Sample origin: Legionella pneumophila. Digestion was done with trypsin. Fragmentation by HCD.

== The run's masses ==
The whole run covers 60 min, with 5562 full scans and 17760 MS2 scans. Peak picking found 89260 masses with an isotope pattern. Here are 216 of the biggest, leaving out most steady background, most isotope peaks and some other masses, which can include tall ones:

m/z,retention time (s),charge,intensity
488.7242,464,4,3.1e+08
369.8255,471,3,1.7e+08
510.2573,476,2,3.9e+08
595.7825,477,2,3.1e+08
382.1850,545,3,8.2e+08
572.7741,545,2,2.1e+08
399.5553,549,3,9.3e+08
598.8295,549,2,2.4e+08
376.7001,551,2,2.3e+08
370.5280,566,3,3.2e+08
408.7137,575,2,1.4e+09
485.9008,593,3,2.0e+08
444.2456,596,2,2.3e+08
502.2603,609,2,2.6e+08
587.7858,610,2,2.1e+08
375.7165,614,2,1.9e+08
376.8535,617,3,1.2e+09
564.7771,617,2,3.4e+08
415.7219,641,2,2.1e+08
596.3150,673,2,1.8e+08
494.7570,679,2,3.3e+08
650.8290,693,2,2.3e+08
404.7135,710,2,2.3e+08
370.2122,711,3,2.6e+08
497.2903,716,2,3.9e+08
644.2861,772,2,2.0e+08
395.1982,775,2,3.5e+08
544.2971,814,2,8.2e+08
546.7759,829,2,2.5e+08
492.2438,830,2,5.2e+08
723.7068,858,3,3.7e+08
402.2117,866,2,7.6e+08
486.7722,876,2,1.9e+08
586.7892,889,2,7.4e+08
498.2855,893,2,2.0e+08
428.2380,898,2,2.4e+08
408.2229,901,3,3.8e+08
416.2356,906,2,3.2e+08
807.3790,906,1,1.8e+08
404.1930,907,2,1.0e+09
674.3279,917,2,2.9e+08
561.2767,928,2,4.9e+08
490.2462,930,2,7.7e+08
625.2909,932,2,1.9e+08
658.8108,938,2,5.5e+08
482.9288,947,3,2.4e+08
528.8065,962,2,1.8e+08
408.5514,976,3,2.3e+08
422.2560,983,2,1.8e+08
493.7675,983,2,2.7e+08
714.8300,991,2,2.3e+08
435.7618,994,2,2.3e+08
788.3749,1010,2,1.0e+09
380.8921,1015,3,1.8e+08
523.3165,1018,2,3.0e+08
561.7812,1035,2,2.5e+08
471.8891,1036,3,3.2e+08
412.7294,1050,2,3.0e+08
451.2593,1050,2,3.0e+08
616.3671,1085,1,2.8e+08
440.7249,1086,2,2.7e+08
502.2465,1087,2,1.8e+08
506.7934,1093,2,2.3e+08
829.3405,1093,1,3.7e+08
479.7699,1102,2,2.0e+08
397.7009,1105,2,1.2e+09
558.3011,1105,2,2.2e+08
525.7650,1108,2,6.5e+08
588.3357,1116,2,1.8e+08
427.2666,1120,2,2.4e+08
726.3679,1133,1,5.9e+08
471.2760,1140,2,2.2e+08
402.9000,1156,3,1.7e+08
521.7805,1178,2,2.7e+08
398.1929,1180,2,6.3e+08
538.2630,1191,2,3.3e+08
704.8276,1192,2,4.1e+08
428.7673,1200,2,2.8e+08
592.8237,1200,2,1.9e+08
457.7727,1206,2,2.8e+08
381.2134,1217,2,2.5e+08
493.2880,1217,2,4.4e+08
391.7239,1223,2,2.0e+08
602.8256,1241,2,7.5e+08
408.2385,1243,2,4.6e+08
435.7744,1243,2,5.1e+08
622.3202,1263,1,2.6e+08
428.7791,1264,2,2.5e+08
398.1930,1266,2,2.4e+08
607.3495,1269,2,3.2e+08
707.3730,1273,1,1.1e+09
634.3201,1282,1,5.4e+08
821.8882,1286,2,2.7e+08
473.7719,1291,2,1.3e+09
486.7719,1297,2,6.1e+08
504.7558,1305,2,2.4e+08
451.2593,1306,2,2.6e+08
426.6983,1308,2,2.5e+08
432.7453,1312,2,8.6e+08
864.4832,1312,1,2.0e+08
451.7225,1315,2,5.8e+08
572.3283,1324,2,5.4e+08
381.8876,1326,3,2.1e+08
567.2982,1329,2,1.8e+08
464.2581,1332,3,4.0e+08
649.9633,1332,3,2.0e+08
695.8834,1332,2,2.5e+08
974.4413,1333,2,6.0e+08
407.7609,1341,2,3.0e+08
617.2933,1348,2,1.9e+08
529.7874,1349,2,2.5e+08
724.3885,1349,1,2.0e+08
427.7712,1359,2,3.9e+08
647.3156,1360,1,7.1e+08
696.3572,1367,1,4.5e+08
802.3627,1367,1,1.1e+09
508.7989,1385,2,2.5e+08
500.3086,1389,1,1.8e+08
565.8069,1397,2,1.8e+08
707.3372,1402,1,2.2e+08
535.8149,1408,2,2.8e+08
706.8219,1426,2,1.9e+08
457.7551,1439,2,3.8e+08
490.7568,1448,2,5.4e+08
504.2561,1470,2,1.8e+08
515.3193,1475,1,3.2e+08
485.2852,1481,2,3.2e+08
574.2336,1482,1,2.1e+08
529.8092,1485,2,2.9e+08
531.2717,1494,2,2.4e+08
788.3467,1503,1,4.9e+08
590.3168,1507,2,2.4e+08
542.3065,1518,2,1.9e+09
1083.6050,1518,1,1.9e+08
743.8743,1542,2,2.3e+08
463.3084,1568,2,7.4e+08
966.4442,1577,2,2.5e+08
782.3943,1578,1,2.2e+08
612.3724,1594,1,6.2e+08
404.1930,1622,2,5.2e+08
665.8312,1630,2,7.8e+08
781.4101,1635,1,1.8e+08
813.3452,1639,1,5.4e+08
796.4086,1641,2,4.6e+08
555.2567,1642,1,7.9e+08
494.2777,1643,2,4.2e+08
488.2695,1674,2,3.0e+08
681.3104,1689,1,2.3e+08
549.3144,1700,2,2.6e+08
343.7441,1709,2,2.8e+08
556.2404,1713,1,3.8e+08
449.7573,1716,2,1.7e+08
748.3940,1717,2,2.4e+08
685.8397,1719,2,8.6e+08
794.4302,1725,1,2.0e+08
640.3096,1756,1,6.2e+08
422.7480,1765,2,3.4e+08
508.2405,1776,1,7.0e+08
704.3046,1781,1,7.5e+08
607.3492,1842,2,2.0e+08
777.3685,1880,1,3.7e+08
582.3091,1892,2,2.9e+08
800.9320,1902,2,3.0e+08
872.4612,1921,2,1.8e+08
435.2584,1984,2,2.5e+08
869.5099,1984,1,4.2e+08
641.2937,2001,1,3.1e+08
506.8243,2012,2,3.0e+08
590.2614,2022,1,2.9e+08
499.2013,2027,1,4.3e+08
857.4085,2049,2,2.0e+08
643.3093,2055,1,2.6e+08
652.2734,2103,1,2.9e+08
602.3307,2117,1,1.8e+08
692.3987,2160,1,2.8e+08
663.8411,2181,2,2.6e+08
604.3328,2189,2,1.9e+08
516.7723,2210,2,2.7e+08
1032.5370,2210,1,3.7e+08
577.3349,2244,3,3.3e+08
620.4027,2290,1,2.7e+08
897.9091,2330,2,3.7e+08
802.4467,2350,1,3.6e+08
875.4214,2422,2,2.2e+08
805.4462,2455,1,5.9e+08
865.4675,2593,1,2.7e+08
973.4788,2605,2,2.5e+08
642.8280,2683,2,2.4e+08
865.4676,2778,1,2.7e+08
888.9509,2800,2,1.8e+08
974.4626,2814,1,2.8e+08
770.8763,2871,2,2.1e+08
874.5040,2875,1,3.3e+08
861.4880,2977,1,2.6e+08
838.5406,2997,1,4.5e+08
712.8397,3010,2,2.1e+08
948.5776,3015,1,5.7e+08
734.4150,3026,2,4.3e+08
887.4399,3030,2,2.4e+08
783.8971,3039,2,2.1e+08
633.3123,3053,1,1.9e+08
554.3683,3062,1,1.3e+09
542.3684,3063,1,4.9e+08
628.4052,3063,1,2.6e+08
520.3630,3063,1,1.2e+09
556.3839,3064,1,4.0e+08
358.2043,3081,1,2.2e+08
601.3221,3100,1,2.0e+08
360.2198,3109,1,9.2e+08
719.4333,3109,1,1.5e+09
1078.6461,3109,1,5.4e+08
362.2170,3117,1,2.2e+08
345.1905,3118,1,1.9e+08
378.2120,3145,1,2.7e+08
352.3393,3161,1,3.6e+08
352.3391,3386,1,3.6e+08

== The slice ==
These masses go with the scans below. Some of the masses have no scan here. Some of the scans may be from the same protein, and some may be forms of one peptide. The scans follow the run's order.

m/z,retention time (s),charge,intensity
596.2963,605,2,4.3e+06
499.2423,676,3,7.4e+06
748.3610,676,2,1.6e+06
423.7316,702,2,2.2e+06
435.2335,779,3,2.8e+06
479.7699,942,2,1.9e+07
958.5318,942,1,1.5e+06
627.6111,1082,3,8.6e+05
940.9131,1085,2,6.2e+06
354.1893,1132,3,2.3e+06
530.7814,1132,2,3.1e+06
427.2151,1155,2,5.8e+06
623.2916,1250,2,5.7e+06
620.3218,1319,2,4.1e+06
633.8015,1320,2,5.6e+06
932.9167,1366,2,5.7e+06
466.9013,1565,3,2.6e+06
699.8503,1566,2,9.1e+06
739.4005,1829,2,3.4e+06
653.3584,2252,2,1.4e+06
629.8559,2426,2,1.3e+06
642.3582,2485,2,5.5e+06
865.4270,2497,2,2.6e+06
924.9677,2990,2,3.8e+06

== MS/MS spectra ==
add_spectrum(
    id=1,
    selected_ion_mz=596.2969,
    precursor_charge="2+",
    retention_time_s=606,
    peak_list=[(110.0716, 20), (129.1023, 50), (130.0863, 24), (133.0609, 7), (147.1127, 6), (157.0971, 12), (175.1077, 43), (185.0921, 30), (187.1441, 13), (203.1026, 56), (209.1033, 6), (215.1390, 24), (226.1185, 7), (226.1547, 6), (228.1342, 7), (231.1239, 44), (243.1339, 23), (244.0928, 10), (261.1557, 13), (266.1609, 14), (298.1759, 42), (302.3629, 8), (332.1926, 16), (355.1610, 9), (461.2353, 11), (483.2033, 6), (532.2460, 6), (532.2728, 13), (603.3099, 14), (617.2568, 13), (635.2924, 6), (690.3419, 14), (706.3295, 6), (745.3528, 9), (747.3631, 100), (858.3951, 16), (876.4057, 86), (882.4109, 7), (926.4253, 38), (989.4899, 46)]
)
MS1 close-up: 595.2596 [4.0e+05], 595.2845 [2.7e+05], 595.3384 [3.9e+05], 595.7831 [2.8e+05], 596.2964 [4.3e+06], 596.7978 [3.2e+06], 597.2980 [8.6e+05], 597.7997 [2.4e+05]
Peptide: TTIEGSAAEANK
Probability correct: 0.99
Next best: nothing close
Explained peaks: 129.1023: y1-H2O+, 130.0863: y1-NH3+, 147.1127: y1+, 175.1077: a2+, 185.0921: b2-H2O+, 187.1441: internal TI-CO, 203.1026: b2+, 215.1390: internal TI, 243.1339: internal IE, 261.1557: y2+, 298.1759: b3-H2O+, 332.1926: y3+, 461.2353: y4+, 532.2728: y5+, 603.3099: y6+, 690.3419: y7+, 747.3631: y8+, 858.3951: y9-H2O+, 876.4057: y9+, 989.4899: y10+

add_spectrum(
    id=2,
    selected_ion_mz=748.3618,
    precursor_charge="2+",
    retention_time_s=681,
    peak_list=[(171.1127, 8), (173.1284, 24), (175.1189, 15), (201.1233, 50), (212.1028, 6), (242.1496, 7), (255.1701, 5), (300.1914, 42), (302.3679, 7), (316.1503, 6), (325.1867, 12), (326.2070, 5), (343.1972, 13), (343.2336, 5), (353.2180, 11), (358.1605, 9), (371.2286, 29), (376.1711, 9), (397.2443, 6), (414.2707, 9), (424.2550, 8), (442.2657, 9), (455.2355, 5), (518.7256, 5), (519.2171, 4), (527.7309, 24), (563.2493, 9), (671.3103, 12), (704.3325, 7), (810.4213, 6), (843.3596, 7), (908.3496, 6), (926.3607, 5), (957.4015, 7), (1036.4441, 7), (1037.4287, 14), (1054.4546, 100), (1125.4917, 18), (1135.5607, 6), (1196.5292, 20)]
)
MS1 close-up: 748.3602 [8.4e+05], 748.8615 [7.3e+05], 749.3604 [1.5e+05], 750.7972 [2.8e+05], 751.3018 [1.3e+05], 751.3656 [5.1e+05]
Peptide: SLVAAPNGDSEGNHK
Probability correct: 0.99
Next best: nothing close
Explained peaks: 171.1127: internal VA, 173.1284: a2+, 201.1233: b2+, 212.1028: internal PN, 242.1496: internal VAA, 300.1914: b3+, 343.2336: a4+, 353.2180: b4-H2O+, 371.2286: b4+, 414.2707: a5+, 424.2550: b5-H2O+, 442.2657: b5+, 455.2355: y4+, 518.7256: y10-H2O++, 519.2171: y10-NH3++, 527.7309: y10++, 563.2493: y11++, 671.3103: y6+, 843.3596: y8+, 957.4015: y9+, 1036.4441: y10-H2O+, 1037.4287: y10-NH3+, 1054.4546: y10+, 1125.4917: y11+, 1196.5292: y12+

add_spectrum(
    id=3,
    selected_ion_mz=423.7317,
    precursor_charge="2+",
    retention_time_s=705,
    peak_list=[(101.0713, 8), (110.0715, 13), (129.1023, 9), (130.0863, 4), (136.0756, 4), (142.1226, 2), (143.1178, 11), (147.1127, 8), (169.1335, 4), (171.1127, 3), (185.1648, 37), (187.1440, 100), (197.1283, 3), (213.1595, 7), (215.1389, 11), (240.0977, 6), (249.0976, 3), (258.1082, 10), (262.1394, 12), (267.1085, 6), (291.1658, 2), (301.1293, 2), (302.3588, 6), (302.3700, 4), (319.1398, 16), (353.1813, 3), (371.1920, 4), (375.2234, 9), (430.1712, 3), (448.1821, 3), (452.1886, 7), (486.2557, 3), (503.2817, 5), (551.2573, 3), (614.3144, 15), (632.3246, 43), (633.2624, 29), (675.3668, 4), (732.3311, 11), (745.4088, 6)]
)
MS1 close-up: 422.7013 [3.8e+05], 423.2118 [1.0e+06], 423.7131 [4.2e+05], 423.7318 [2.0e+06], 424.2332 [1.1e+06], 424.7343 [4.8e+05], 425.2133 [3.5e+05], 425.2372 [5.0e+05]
Peptide: TIEQIDK
Probability correct: 0.99
Next best: nothing close
Explained peaks: 101.0713: Imm-Q, 129.1023: y1-H2O+, 130.0863: y1-NH3+, 147.1127: y1+, 187.1440: a2+, 197.1283: b2-H2O+, 215.1389: b2+, 240.0977: internal EQ-H2O, 258.1082: internal EQ, 262.1394: y2+, 353.1813: internal IEQ-H2O, 371.1920: internal IEQ, 375.2234: y3+, 486.2557: y4-NH3+, 503.2817: y4+, 614.3144: y5-H2O+, 632.3246: y5+, 745.4088: y6+

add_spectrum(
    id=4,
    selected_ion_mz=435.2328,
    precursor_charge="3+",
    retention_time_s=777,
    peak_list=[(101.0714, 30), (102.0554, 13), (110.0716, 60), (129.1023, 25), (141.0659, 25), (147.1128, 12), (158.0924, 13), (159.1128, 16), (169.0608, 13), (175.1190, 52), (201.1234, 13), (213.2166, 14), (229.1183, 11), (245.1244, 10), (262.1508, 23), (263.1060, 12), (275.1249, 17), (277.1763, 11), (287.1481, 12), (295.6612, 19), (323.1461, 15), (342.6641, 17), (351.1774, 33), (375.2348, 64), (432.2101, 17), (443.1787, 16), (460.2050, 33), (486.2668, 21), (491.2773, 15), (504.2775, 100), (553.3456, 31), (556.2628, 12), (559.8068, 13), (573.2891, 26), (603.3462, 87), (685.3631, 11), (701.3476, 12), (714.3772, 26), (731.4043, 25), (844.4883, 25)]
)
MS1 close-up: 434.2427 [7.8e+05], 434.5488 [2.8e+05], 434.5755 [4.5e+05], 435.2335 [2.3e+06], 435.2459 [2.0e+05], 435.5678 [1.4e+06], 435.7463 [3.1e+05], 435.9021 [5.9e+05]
Peptide: ANHHLQVELSR
Probability correct: 0.99
Next best: nothing close
Explained peaks: 101.0714: Imm-Q, 102.0554: Imm-E, 110.0716: Imm-H, 158.0924: a2+, 169.0608: b2-NH3+, 175.1190: y1+, 201.1234: internal LS, 229.1183: internal VE, 245.1244: y2-NH3+, 262.1508: y2+, 275.1249: internal HH, 287.1481: b5++, 323.1461: b3+, 342.6641: b6-NH3++, 351.1774: b6++, 375.2348: y3+, 432.2101: a4+, 443.1787: b4-NH3+, 460.2050: b4+, 486.2668: y4-H2O+, 491.2773: y8++, 504.2775: y4+, 556.2628: b5-NH3+, 559.8068: y9++, 573.2891: b5+, 603.3462: y5+, 701.3476: b6+, 714.3772: y6-NH3+, 731.4043: y6+, 844.4883: y7+

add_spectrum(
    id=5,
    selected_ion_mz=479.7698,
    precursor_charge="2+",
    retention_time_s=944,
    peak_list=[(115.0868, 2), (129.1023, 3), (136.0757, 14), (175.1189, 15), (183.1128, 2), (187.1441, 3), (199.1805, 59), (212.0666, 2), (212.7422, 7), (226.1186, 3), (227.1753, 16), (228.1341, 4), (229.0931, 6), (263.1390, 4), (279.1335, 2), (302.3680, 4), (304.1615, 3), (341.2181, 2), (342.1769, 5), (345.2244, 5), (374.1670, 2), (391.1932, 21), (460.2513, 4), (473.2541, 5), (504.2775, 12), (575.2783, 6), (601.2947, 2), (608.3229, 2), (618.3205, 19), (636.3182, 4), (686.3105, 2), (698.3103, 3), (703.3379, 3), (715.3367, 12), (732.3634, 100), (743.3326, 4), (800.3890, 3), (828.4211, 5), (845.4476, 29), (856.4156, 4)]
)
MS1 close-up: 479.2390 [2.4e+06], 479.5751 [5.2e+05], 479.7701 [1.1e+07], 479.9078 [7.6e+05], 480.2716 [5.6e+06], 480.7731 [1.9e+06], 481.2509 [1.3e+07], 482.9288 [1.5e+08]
Peptide: ILNNISER
Probability correct: 0.99
Next best: nothing close
Explained peaks: 175.1189: y1+, 199.1805: a2+, 227.1753: b2+, 228.1341: internal LN, 229.0931: internal NN, 304.1615: y2+, 341.2181: b3+, 342.1769: internal LNN, 374.1670: y3-NH3+, 391.1932: y3+, 504.2775: y4+, 601.2947: y5-NH3+, 618.3205: y5+, 715.3367: y6-NH3+, 732.3634: y6+, 828.4211: y7-NH3+, 845.4476: y7+

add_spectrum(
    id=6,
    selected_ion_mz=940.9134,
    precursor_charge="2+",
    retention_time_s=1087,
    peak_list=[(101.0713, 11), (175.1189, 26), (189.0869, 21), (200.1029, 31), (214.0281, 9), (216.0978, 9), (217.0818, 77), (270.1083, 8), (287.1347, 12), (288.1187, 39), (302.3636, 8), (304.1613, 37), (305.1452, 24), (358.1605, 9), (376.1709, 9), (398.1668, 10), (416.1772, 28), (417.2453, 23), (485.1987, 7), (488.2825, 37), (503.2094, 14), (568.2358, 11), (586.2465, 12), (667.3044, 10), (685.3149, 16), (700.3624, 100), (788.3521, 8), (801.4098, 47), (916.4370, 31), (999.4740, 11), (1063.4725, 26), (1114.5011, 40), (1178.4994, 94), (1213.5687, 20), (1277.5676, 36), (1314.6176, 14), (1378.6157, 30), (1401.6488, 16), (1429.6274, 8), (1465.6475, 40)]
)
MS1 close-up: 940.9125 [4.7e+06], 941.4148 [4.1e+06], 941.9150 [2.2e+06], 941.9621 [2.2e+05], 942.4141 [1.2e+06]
Peptide: SEAQSTVDM(+15.99)DTPDAIER
Probability correct: 0.99
Next best: nothing close
Explained peaks: 101.0713: Imm-Q, 175.1189: y1+, 189.0869: a2+, 200.1029: internal AQ, 216.0978: internal QS, 217.0818: b2+, 270.1083: b3-H2O+, 287.1347: y2-NH3+, 288.1187: b3+, 304.1613: y2+, 398.1668: b4-H2O+, 416.1772: b4+, 417.2453: y3+, 485.1987: b5-H2O+, 488.2825: y4+, 503.2094: b5+, 586.2465: b6-H2O+, 685.3149: b7-H2O+, 700.3624: y6+, 788.3521: y14-H2O++, 801.4098: y7+, 916.4370: y8+, 999.4740: y9-CH4SO+, 1063.4725: y9+, 1114.5011: y10-CH4SO+, 1178.4994: y10+, 1213.5687: y11-CH4SO+, 1277.5676: y11+, 1314.6176: y12-CH4SO+, 1378.6157: y12+, 1401.6488: y13-CH4SO+, 1465.6475: y13+

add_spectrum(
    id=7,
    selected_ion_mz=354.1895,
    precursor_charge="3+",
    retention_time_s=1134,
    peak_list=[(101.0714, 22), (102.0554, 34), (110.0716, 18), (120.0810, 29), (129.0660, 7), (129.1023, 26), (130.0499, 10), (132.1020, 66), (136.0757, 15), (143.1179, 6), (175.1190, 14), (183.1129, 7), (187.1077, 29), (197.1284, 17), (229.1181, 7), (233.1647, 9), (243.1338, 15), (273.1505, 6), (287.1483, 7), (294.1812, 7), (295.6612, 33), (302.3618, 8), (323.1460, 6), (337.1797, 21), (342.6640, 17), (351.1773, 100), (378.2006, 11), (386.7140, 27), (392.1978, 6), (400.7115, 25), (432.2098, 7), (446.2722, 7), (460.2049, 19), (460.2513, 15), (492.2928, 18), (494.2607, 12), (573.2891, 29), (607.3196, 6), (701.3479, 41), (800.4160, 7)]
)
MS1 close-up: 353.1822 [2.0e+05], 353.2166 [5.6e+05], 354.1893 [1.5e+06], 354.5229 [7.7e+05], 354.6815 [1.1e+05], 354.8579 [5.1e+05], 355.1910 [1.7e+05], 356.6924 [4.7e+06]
Compared with scan 4, the neutral mass is about 243.13 Da lighter. Shared peaks include scan 4's b3+, b4+, b5+, b5++, b6+ and b6++. Moved by the same mass: that scan's y3+ to 132.1020 (y1+ here).
Peptide: ANHHLQVEL
Probability correct: 0.99
Next best: nothing close
Explained peaks: 101.0714: Imm-Q, 102.0554: Imm-E, 110.0716: Imm-H, 132.1020: y1+, 229.1181: internal VE, 243.1338: y2-H2O+, 287.1483: b5++, 323.1460: b3+, 342.6640: b6-NH3++, 351.1773: b6++, 392.1978: b7-NH3++, 400.7115: b7++, 432.2098: a4+, 460.2049: b4+, 573.2891: b5+, 701.3479: b6+, 800.4160: b7+

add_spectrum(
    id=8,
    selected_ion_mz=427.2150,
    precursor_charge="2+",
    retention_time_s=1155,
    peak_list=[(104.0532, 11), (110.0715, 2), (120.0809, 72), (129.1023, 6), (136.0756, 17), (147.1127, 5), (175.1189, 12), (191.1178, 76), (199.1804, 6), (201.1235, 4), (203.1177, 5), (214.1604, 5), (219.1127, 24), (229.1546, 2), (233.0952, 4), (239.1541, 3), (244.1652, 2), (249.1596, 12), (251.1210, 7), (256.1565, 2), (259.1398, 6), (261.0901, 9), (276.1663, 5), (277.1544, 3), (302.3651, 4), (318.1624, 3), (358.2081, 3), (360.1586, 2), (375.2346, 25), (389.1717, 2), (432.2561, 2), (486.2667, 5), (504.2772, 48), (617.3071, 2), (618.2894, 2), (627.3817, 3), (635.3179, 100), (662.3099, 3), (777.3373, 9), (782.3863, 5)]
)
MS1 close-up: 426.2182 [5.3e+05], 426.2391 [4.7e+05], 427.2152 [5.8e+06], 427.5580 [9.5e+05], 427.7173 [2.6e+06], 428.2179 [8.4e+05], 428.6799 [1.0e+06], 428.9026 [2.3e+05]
Peptide: AFMEVTR
Probability correct: 0.99
Next best: nothing close
Explained peaks: 104.0532: Imm-M, 120.0809: Imm-F, 175.1189: y1+, 191.1178: a2+, 201.1235: internal VT, 219.1127: b2+, 233.0952: internal ME-CO, 259.1398: y2-NH3+, 261.0901: internal ME, 276.1663: y2+, 318.1624: y5++, 358.2081: y3-NH3+, 360.1586: internal MEV, 375.2346: y3+, 486.2667: y4-H2O+, 504.2772: y4+, 617.3071: y5-H2O+, 618.2894: y5-NH3+, 635.3179: y5+, 782.3863: y6+

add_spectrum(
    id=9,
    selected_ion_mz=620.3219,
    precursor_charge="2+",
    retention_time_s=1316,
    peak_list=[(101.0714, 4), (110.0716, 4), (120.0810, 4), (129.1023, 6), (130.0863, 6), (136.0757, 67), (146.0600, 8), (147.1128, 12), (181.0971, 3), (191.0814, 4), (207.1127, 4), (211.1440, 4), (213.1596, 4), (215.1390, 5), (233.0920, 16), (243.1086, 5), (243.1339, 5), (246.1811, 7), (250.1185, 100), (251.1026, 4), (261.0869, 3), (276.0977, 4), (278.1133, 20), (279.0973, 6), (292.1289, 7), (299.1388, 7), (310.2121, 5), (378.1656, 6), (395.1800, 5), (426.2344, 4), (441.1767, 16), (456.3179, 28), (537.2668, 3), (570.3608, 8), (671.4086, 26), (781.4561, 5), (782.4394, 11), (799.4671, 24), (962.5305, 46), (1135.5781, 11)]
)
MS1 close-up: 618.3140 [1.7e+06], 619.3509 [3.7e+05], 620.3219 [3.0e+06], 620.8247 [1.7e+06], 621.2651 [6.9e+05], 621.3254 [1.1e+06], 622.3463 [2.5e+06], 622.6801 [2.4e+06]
Peptide: NYYQTNPLVK
Probability correct: 0.99
Next best: nothing close
Explained peaks: 101.0714: Imm-Q, 129.1023: y1-H2O+, 130.0863: y1-NH3+, 136.0757: Imm-Y, 147.1128: y1+, 211.1440: internal PL, 213.1596: internal LV, 246.1811: y2+, 250.1185: a2+, 261.0869: b2-NH3+, 278.1133: b2+, 292.1289: internal YQ, 310.2121: internal PLV, 426.2344: internal TNPL, 441.1767: b3+, 456.3179: y4+, 570.3608: y5+, 671.4086: y6+, 781.4561: y7-H2O+, 782.4394: y7-NH3+, 799.4671: y7+, 962.5305: y8+

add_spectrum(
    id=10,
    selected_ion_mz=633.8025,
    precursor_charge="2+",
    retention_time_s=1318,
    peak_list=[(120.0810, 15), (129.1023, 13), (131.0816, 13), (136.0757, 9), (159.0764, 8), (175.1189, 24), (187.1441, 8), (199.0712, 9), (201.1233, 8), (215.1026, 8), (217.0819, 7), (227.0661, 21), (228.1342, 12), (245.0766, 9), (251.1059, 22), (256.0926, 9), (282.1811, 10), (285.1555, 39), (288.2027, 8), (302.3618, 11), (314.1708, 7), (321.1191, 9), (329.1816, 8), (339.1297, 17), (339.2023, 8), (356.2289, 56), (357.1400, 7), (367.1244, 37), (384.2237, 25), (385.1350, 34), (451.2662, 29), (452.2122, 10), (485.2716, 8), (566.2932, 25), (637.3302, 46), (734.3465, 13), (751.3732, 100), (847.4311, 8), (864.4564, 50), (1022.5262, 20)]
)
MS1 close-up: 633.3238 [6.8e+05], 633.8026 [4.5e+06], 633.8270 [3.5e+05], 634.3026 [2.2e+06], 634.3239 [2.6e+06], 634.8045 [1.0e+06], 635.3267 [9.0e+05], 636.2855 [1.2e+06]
Peptide: EDGTLNADYIR
Probability correct: 0.99
Next best: nothing close
Explained peaks: 131.0816: internal GT-CO, 136.0757: Imm-Y, 159.0764: internal GT, 175.1189: y1+, 217.0819: a2+, 227.0661: b2-H2O+, 228.1342: internal LN, 245.0766: b2+, 288.2027: y2+, 329.1816: internal TLN, 385.1350: b4-H2O+, 451.2662: y3+, 566.2932: y4+, 637.3302: y5+, 734.3465: y6-NH3+, 751.3732: y6+, 847.4311: y7-NH3+, 864.4564: y7+, 1022.5262: y9+

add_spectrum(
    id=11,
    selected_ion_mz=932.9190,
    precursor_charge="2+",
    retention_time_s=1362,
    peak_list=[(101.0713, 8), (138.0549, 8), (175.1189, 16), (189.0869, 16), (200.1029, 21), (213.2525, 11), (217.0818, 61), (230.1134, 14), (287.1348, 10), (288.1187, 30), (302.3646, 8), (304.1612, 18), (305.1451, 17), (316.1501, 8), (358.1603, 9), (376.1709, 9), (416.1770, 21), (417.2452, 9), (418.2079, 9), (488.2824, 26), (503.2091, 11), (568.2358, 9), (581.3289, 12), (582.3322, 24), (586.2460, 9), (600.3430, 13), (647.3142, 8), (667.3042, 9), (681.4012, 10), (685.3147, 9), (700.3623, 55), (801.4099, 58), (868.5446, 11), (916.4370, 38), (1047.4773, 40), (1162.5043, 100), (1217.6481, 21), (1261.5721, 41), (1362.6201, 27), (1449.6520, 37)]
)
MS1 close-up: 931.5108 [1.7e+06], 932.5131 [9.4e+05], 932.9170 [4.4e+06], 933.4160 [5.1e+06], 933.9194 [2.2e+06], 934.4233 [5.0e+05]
Compared with scan 6, this peptide measures about 15.99 Da lighter. The peaks in common include that scan's b5+, y1+, y2+, y3+, y4+, y6+, y7+ and y8+. Moved by the same mass: that scan's y9+ to 1047.4773, y10+ to 1162.5043, y11+ to 1261.5721, y12+ to 1362.6201, y13+ to 1449.6520.
Peptide: SEAQSTVDMDTPDAIER
Probability correct: 0.99
Next best: nothing close
Explained peaks: 101.0713: Imm-Q, 175.1189: y1+, 189.0869: a2+, 200.1029: internal AQ, 217.0818: b2+, 287.1348: y2-NH3+, 288.1187: b3+, 304.1612: y2+, 316.1501: internal TVD, 416.1770: b4+, 417.2452: y3+, 488.2824: y4+, 503.2091: b5+, 586.2460: b6-H2O+, 685.3147: b7-H2O+, 700.3623: y6+, 801.4099: y7+, 916.4370: y8+, 1047.4773: y9+, 1162.5043: y10+, 1261.5721: y11+, 1362.6201: y12+, 1449.6520: y13+

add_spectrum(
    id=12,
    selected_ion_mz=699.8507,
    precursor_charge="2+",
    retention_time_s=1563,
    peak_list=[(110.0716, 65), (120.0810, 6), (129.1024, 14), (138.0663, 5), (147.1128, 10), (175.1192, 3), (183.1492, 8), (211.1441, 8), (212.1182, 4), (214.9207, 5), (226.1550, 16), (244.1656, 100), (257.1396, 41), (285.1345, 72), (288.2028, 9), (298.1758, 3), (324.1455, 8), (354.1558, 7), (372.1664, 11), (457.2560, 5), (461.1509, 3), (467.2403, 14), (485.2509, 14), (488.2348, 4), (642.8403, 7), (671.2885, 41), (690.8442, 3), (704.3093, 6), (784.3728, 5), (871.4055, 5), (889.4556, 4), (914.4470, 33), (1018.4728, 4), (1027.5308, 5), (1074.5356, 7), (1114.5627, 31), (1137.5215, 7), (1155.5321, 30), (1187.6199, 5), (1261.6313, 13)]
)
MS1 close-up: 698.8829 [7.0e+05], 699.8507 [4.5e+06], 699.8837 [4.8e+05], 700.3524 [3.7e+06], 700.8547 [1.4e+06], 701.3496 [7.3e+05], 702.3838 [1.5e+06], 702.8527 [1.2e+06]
Peptide: HFSLPLSEEDPK
Probability correct: 0.99
Next best: nothing close
Explained peaks: 110.0716: Imm-H, 120.0810: Imm-F, 129.1024: y1-H2O+, 147.1128: y1+, 183.1492: internal LP-CO, 211.1441: internal LP, 226.1550: y2-H2O+, 244.1656: y2+, 257.1396: a2+, 285.1345: b2+, 298.1758: internal SLP, 354.1558: b3-H2O+, 372.1664: b3+, 457.2560: a4+, 461.1509: internal SEED, 467.2403: b4-H2O+, 485.2509: b4+, 488.2348: y4+, 671.2885: internal PLSEED, 690.8442: p-H2O++, 704.3093: y6+, 914.4470: y8+, 1027.5308: y9+, 1114.5627: y10+, 1137.5215: b10-H2O+, 1155.5321: b10+, 1261.6313: y11+

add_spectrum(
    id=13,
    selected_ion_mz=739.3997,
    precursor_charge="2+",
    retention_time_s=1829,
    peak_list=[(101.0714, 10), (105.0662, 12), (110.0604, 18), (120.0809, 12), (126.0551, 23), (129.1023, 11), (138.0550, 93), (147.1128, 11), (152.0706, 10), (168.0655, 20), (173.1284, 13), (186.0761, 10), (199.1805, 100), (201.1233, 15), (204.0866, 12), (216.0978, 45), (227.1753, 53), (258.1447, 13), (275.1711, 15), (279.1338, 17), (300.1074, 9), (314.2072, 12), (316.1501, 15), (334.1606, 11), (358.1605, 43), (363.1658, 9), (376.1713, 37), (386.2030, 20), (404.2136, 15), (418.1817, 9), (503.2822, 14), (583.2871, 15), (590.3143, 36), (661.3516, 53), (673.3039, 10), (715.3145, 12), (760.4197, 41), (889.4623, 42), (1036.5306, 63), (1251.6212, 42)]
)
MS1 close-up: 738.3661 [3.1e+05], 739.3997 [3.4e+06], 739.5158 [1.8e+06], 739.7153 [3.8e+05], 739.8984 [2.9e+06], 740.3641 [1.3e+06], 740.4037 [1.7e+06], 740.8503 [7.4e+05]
Peptide: LLSQFEVASVEQK
Probability correct: 0.99
Next best: nothing close
Explained peaks: 101.0714: Imm-Q, 120.0809: Imm-F, 129.1023: y1-H2O+, 147.1128: y1+, 173.1284: internal LS-CO, 199.1805: a2+, 201.1233: internal LS, 216.0978: internal SQ, 227.1753: b2+, 258.1447: y2-NH3+, 275.1711: y2+, 314.2072: b3+, 316.1501: internal SVE, 363.1658: internal SQF, 386.2030: y3-H2O+, 404.2136: y3+, 503.2822: y4+, 590.3143: y5+, 661.3516: y6+, 760.4197: y7+, 889.4623: y8+, 1036.5306: y9+, 1251.6212: y11+

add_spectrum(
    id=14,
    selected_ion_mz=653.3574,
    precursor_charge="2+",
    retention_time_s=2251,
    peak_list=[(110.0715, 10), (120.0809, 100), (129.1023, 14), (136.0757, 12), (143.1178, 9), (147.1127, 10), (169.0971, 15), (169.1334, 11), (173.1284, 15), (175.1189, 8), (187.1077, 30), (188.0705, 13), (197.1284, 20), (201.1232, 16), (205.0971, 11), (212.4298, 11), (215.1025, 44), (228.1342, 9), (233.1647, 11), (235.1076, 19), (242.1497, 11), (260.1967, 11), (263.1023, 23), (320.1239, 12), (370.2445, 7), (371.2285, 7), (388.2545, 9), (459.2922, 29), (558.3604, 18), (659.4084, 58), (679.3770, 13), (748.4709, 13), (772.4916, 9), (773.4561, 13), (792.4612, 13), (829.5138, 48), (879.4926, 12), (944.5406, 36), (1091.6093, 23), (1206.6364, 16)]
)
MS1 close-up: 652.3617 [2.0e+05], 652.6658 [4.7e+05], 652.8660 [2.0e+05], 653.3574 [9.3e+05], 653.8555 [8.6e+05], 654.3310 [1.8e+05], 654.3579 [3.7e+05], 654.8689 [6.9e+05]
Peptide: VDFDGLTVAQLK
Probability correct: 0.99
Next best: nothing close
Explained peaks: 120.0809: Imm-F, 129.1023: y1-H2O+, 147.1127: y1+, 173.1284: internal TV-CO, 187.1077: a2+, 201.1232: internal TV, 215.1025: b2+, 235.1076: internal DF-CO, 242.1497: internal QL, 260.1967: y2+, 263.1023: internal DF, 320.1239: internal FDG, 370.2445: y3-H2O+, 371.2285: y3-NH3+, 388.2545: y3+, 459.2922: y4+, 558.3604: y5+, 659.4084: y6+, 772.4916: y7+, 829.5138: y8+, 944.5406: y9+, 1091.6093: y10+, 1206.6364: y11+

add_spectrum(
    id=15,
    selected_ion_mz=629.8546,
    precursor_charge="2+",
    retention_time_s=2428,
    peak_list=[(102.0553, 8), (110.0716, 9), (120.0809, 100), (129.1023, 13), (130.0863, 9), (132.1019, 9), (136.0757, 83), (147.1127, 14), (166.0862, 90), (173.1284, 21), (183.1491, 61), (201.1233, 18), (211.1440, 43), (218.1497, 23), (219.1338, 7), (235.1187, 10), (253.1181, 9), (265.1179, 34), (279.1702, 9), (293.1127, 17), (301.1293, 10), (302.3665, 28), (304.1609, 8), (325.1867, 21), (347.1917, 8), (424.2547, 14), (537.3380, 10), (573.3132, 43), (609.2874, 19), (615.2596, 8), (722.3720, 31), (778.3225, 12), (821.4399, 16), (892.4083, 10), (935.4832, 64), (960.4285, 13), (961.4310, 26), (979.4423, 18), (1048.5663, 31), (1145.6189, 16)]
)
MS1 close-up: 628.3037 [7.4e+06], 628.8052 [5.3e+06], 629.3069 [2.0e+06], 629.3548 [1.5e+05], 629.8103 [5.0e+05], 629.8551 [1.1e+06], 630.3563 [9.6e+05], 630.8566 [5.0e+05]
Peptide: IPINVLFDEAK
Probability correct: 0.99
Next best: nothing close
Explained peaks: 102.0553: Imm-E, 120.0809: Imm-F, 129.1023: y1-H2O+, 130.0863: y1-NH3+, 147.1127: y1+, 183.1491: a2+, 201.1233: y2-NH3+, 211.1440: b2+, 218.1497: y2+, 325.1867: internal PIN, 347.1917: y3+, 424.2547: internal PINV, 537.3380: b5+, 573.3132: y10++, 609.2874: y5+, 722.3720: y6+, 821.4399: y7+, 935.4832: y8+, 1048.5663: y9+, 1145.6189: y10+

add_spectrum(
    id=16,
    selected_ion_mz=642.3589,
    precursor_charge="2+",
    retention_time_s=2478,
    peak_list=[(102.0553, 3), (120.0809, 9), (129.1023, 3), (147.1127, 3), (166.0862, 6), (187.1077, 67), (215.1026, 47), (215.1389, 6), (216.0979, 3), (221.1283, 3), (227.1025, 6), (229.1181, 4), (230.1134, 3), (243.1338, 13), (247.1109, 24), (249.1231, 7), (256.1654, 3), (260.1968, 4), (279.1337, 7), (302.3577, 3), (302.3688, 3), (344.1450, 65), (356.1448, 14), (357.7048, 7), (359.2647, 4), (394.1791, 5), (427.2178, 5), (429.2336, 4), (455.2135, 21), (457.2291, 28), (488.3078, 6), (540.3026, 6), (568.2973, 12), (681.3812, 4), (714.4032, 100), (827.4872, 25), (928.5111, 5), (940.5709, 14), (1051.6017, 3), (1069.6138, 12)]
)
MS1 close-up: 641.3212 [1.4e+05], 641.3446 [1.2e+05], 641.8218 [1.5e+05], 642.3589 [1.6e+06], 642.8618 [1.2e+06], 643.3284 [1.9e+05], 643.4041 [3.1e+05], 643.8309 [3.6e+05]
Peptide: DVELIPEEVLK
Probability correct: 0.99
Next best: nothing close
Explained peaks: 102.0553: Imm-E, 129.1023: y1-H2O+, 147.1127: y1+, 187.1077: a2+, 215.1026: b2+, 215.1389: internal EL-CO, 227.1025: internal PE, 229.1181: internal VE, 243.1338: internal EL, 260.1968: y2+, 344.1450: b3+, 356.1448: internal PEE, 357.7048: y6++, 359.2647: y3+, 429.2336: a4+, 455.2135: internal PEEV, 457.2291: b4+, 488.3078: y4+, 568.2973: internal PEEVL, 714.4032: y6+, 827.4872: y7+, 940.5709: y8+, 1051.6017: y9-H2O+, 1069.6138: y9+

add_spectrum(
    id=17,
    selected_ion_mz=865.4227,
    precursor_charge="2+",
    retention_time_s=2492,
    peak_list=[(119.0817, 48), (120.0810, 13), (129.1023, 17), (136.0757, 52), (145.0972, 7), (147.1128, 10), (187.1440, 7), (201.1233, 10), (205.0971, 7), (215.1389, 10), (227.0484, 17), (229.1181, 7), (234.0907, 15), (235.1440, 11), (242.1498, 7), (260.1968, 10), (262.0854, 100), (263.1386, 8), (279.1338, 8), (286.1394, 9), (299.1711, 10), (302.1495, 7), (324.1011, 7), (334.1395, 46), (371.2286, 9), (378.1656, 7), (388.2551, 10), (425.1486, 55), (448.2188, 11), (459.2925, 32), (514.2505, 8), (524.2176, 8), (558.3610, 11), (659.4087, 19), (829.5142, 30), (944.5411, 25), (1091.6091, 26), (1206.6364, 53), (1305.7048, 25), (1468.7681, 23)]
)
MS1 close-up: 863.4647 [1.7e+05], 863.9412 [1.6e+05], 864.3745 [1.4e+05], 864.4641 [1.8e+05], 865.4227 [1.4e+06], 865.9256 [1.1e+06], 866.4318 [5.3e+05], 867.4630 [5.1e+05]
Compared with scan 14, the neutral mass is about 424.13 Da heavier. Recurring here: that scan's y3+, y4+, y5+, y6+, y8+, y9+, y10+ and y11+.
Peptide: TC(+57.02)YVDFDGLTVAQLK
Probability correct: 0.90
Next best: nothing close
Explained peaks: 120.0810: Imm-F, 129.1023: y1-H2O+, 136.0757: Imm-Y, 147.1128: y1+, 187.1440: internal LT-CO, 201.1233: internal TV, 215.1389: internal LT, 234.0907: a2+, 235.1440: internal YV-CO, 242.1498: internal QL, 260.1968: y2+, 262.0854: b2+, 263.1386: internal YV, 286.1394: internal DGL, 299.1711: internal VAQ, 324.1011: internal C(+57.02)Y, 371.2286: y3-NH3+, 378.1656: internal YVD, 388.2551: y3+, 425.1486: b3+, 459.2925: y4+, 524.2176: b4+, 558.3610: y5+, 659.4087: y6+, 829.5142: y8+, 944.5411: y9+, 1091.6091: y10+, 1206.6364: y11+, 1305.7048: y12+, 1468.7681: y13+

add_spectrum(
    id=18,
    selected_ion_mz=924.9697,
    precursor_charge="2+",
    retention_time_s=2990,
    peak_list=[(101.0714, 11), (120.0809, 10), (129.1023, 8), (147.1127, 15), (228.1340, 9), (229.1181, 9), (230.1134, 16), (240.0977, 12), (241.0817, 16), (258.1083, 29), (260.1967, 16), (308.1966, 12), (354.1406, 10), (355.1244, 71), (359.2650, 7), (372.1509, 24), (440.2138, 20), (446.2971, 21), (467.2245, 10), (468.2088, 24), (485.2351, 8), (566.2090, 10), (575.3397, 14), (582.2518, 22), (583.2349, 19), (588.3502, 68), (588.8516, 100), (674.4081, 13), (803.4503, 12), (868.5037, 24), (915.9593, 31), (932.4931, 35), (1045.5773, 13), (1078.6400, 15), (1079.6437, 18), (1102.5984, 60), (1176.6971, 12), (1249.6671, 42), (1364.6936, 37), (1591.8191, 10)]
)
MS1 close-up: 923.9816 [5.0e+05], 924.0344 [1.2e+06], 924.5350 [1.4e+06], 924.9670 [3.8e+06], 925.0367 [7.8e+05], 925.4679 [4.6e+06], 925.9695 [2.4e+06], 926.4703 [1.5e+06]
Peptide: QENLDFGIEEVESVIK
Probability correct: 0.99
Next best: nothing close
Explained peaks: 101.0714: a1+, 120.0809: Imm-F, 129.1023: y1-H2O+, 147.1127: y1+, 228.1340: internal NL, 229.1181: internal LD, 230.1134: a2+, 240.0977: b2-H2O+, 241.0817: b2-NH3+, 258.1083: b2+, 260.1967: y2+, 354.1406: b3-H2O+, 355.1244: b3-NH3+, 359.2650: y3+, 372.1509: b3+, 446.2971: y4+, 467.2245: b4-H2O+, 468.2088: b4-NH3+, 485.2351: b4+, 575.3397: y5+, 582.2518: b5-H2O+, 583.2349: b5-NH3+, 674.4081: y6+, 803.4503: y7+, 915.9593: p-H2O++, 932.4931: y8+, 1045.5773: y9+, 1102.5984: y10+, 1249.6671: y11+, 1364.6936: y12+, 1591.8191: y14+

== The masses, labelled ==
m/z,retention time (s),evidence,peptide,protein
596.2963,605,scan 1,TTIEGSAAEANK,iraA
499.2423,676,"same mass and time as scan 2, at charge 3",SLVAAPNGDSEGNHK,Uncharacterized protein (Q5ZWA2)
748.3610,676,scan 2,SLVAAPNGDSEGNHK,Uncharacterized protein (Q5ZWA2)
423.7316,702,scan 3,TIEQIDK,Uncharacterized protein (Q5ZWA2)
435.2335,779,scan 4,ANHHLQVELSR,Uncharacterized protein (Q5ZWA2)
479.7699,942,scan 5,ILNNISER,Uncharacterized protein (Q5ZWA2)
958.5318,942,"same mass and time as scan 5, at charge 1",ILNNISER,Uncharacterized protein (Q5ZWA2)
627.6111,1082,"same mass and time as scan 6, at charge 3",SEAQSTVDM(+15.99)DTPDAIER,Uncharacterized protein (Q5ZWA2)
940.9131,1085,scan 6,SEAQSTVDM(+15.99)DTPDAIER,Uncharacterized protein (Q5ZWA2)
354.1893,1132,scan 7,ANHHLQVEL,Uncharacterized protein (Q5ZWA2)
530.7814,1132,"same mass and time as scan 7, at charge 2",ANHHLQVEL,Uncharacterized protein (Q5ZWA2)
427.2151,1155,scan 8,AFMEVTR,Uncharacterized protein (Q5ZWA2)
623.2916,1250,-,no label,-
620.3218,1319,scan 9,NYYQTNPLVK,Uncharacterized protein (Q5ZWA2)
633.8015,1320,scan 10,EDGTLNADYIR,Uncharacterized protein (Q5ZWA2)
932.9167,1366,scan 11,SEAQSTVDMDTPDAIER,Uncharacterized protein (Q5ZWA2)
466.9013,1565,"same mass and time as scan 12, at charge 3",HFSLPLSEEDPK,Uncharacterized protein (Q5ZWA2)
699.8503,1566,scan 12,HFSLPLSEEDPK,Uncharacterized protein (Q5ZWA2)
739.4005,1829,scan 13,LLSQFEVASVEQK,Uncharacterized protein (Q5ZWA2)
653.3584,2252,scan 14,VDFDGLTVAQLK,Uncharacterized protein (Q5ZWA2)
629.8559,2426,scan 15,IPINVLFDEAK,iraA
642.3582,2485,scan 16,DVELIPEEVLK,Uncharacterized protein (Q5ZWA2)
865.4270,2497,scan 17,TC(+57.02)YVDFDGLTVAQLK,Uncharacterized protein (Q5ZWA2)
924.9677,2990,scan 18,QENLDFGIEEVESVIK,Uncharacterized protein (Q5ZWA2)

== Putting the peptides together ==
- Scans 1 and 15: 2 peptides of Class I SAM-dependent methyltransferase (iraA, Q9RDX0). These scans cover residues 90-101 and 120-130 of its 272 residues.
- Scans 2, 3, 4, 5, 6, 7, 8, 9, 10, 11, 12, 13, 14, 16, 17 and 18: 15 peptides of Uncharacterized protein (lpg1183, Q5ZWA2). These scans cover residues 40-50, 62-68, 73-87, 127-145, 165-179, 209-225, 246-256, 347-354, 403-415, 418-427, 436-446 and 608-623 of its 630 residues.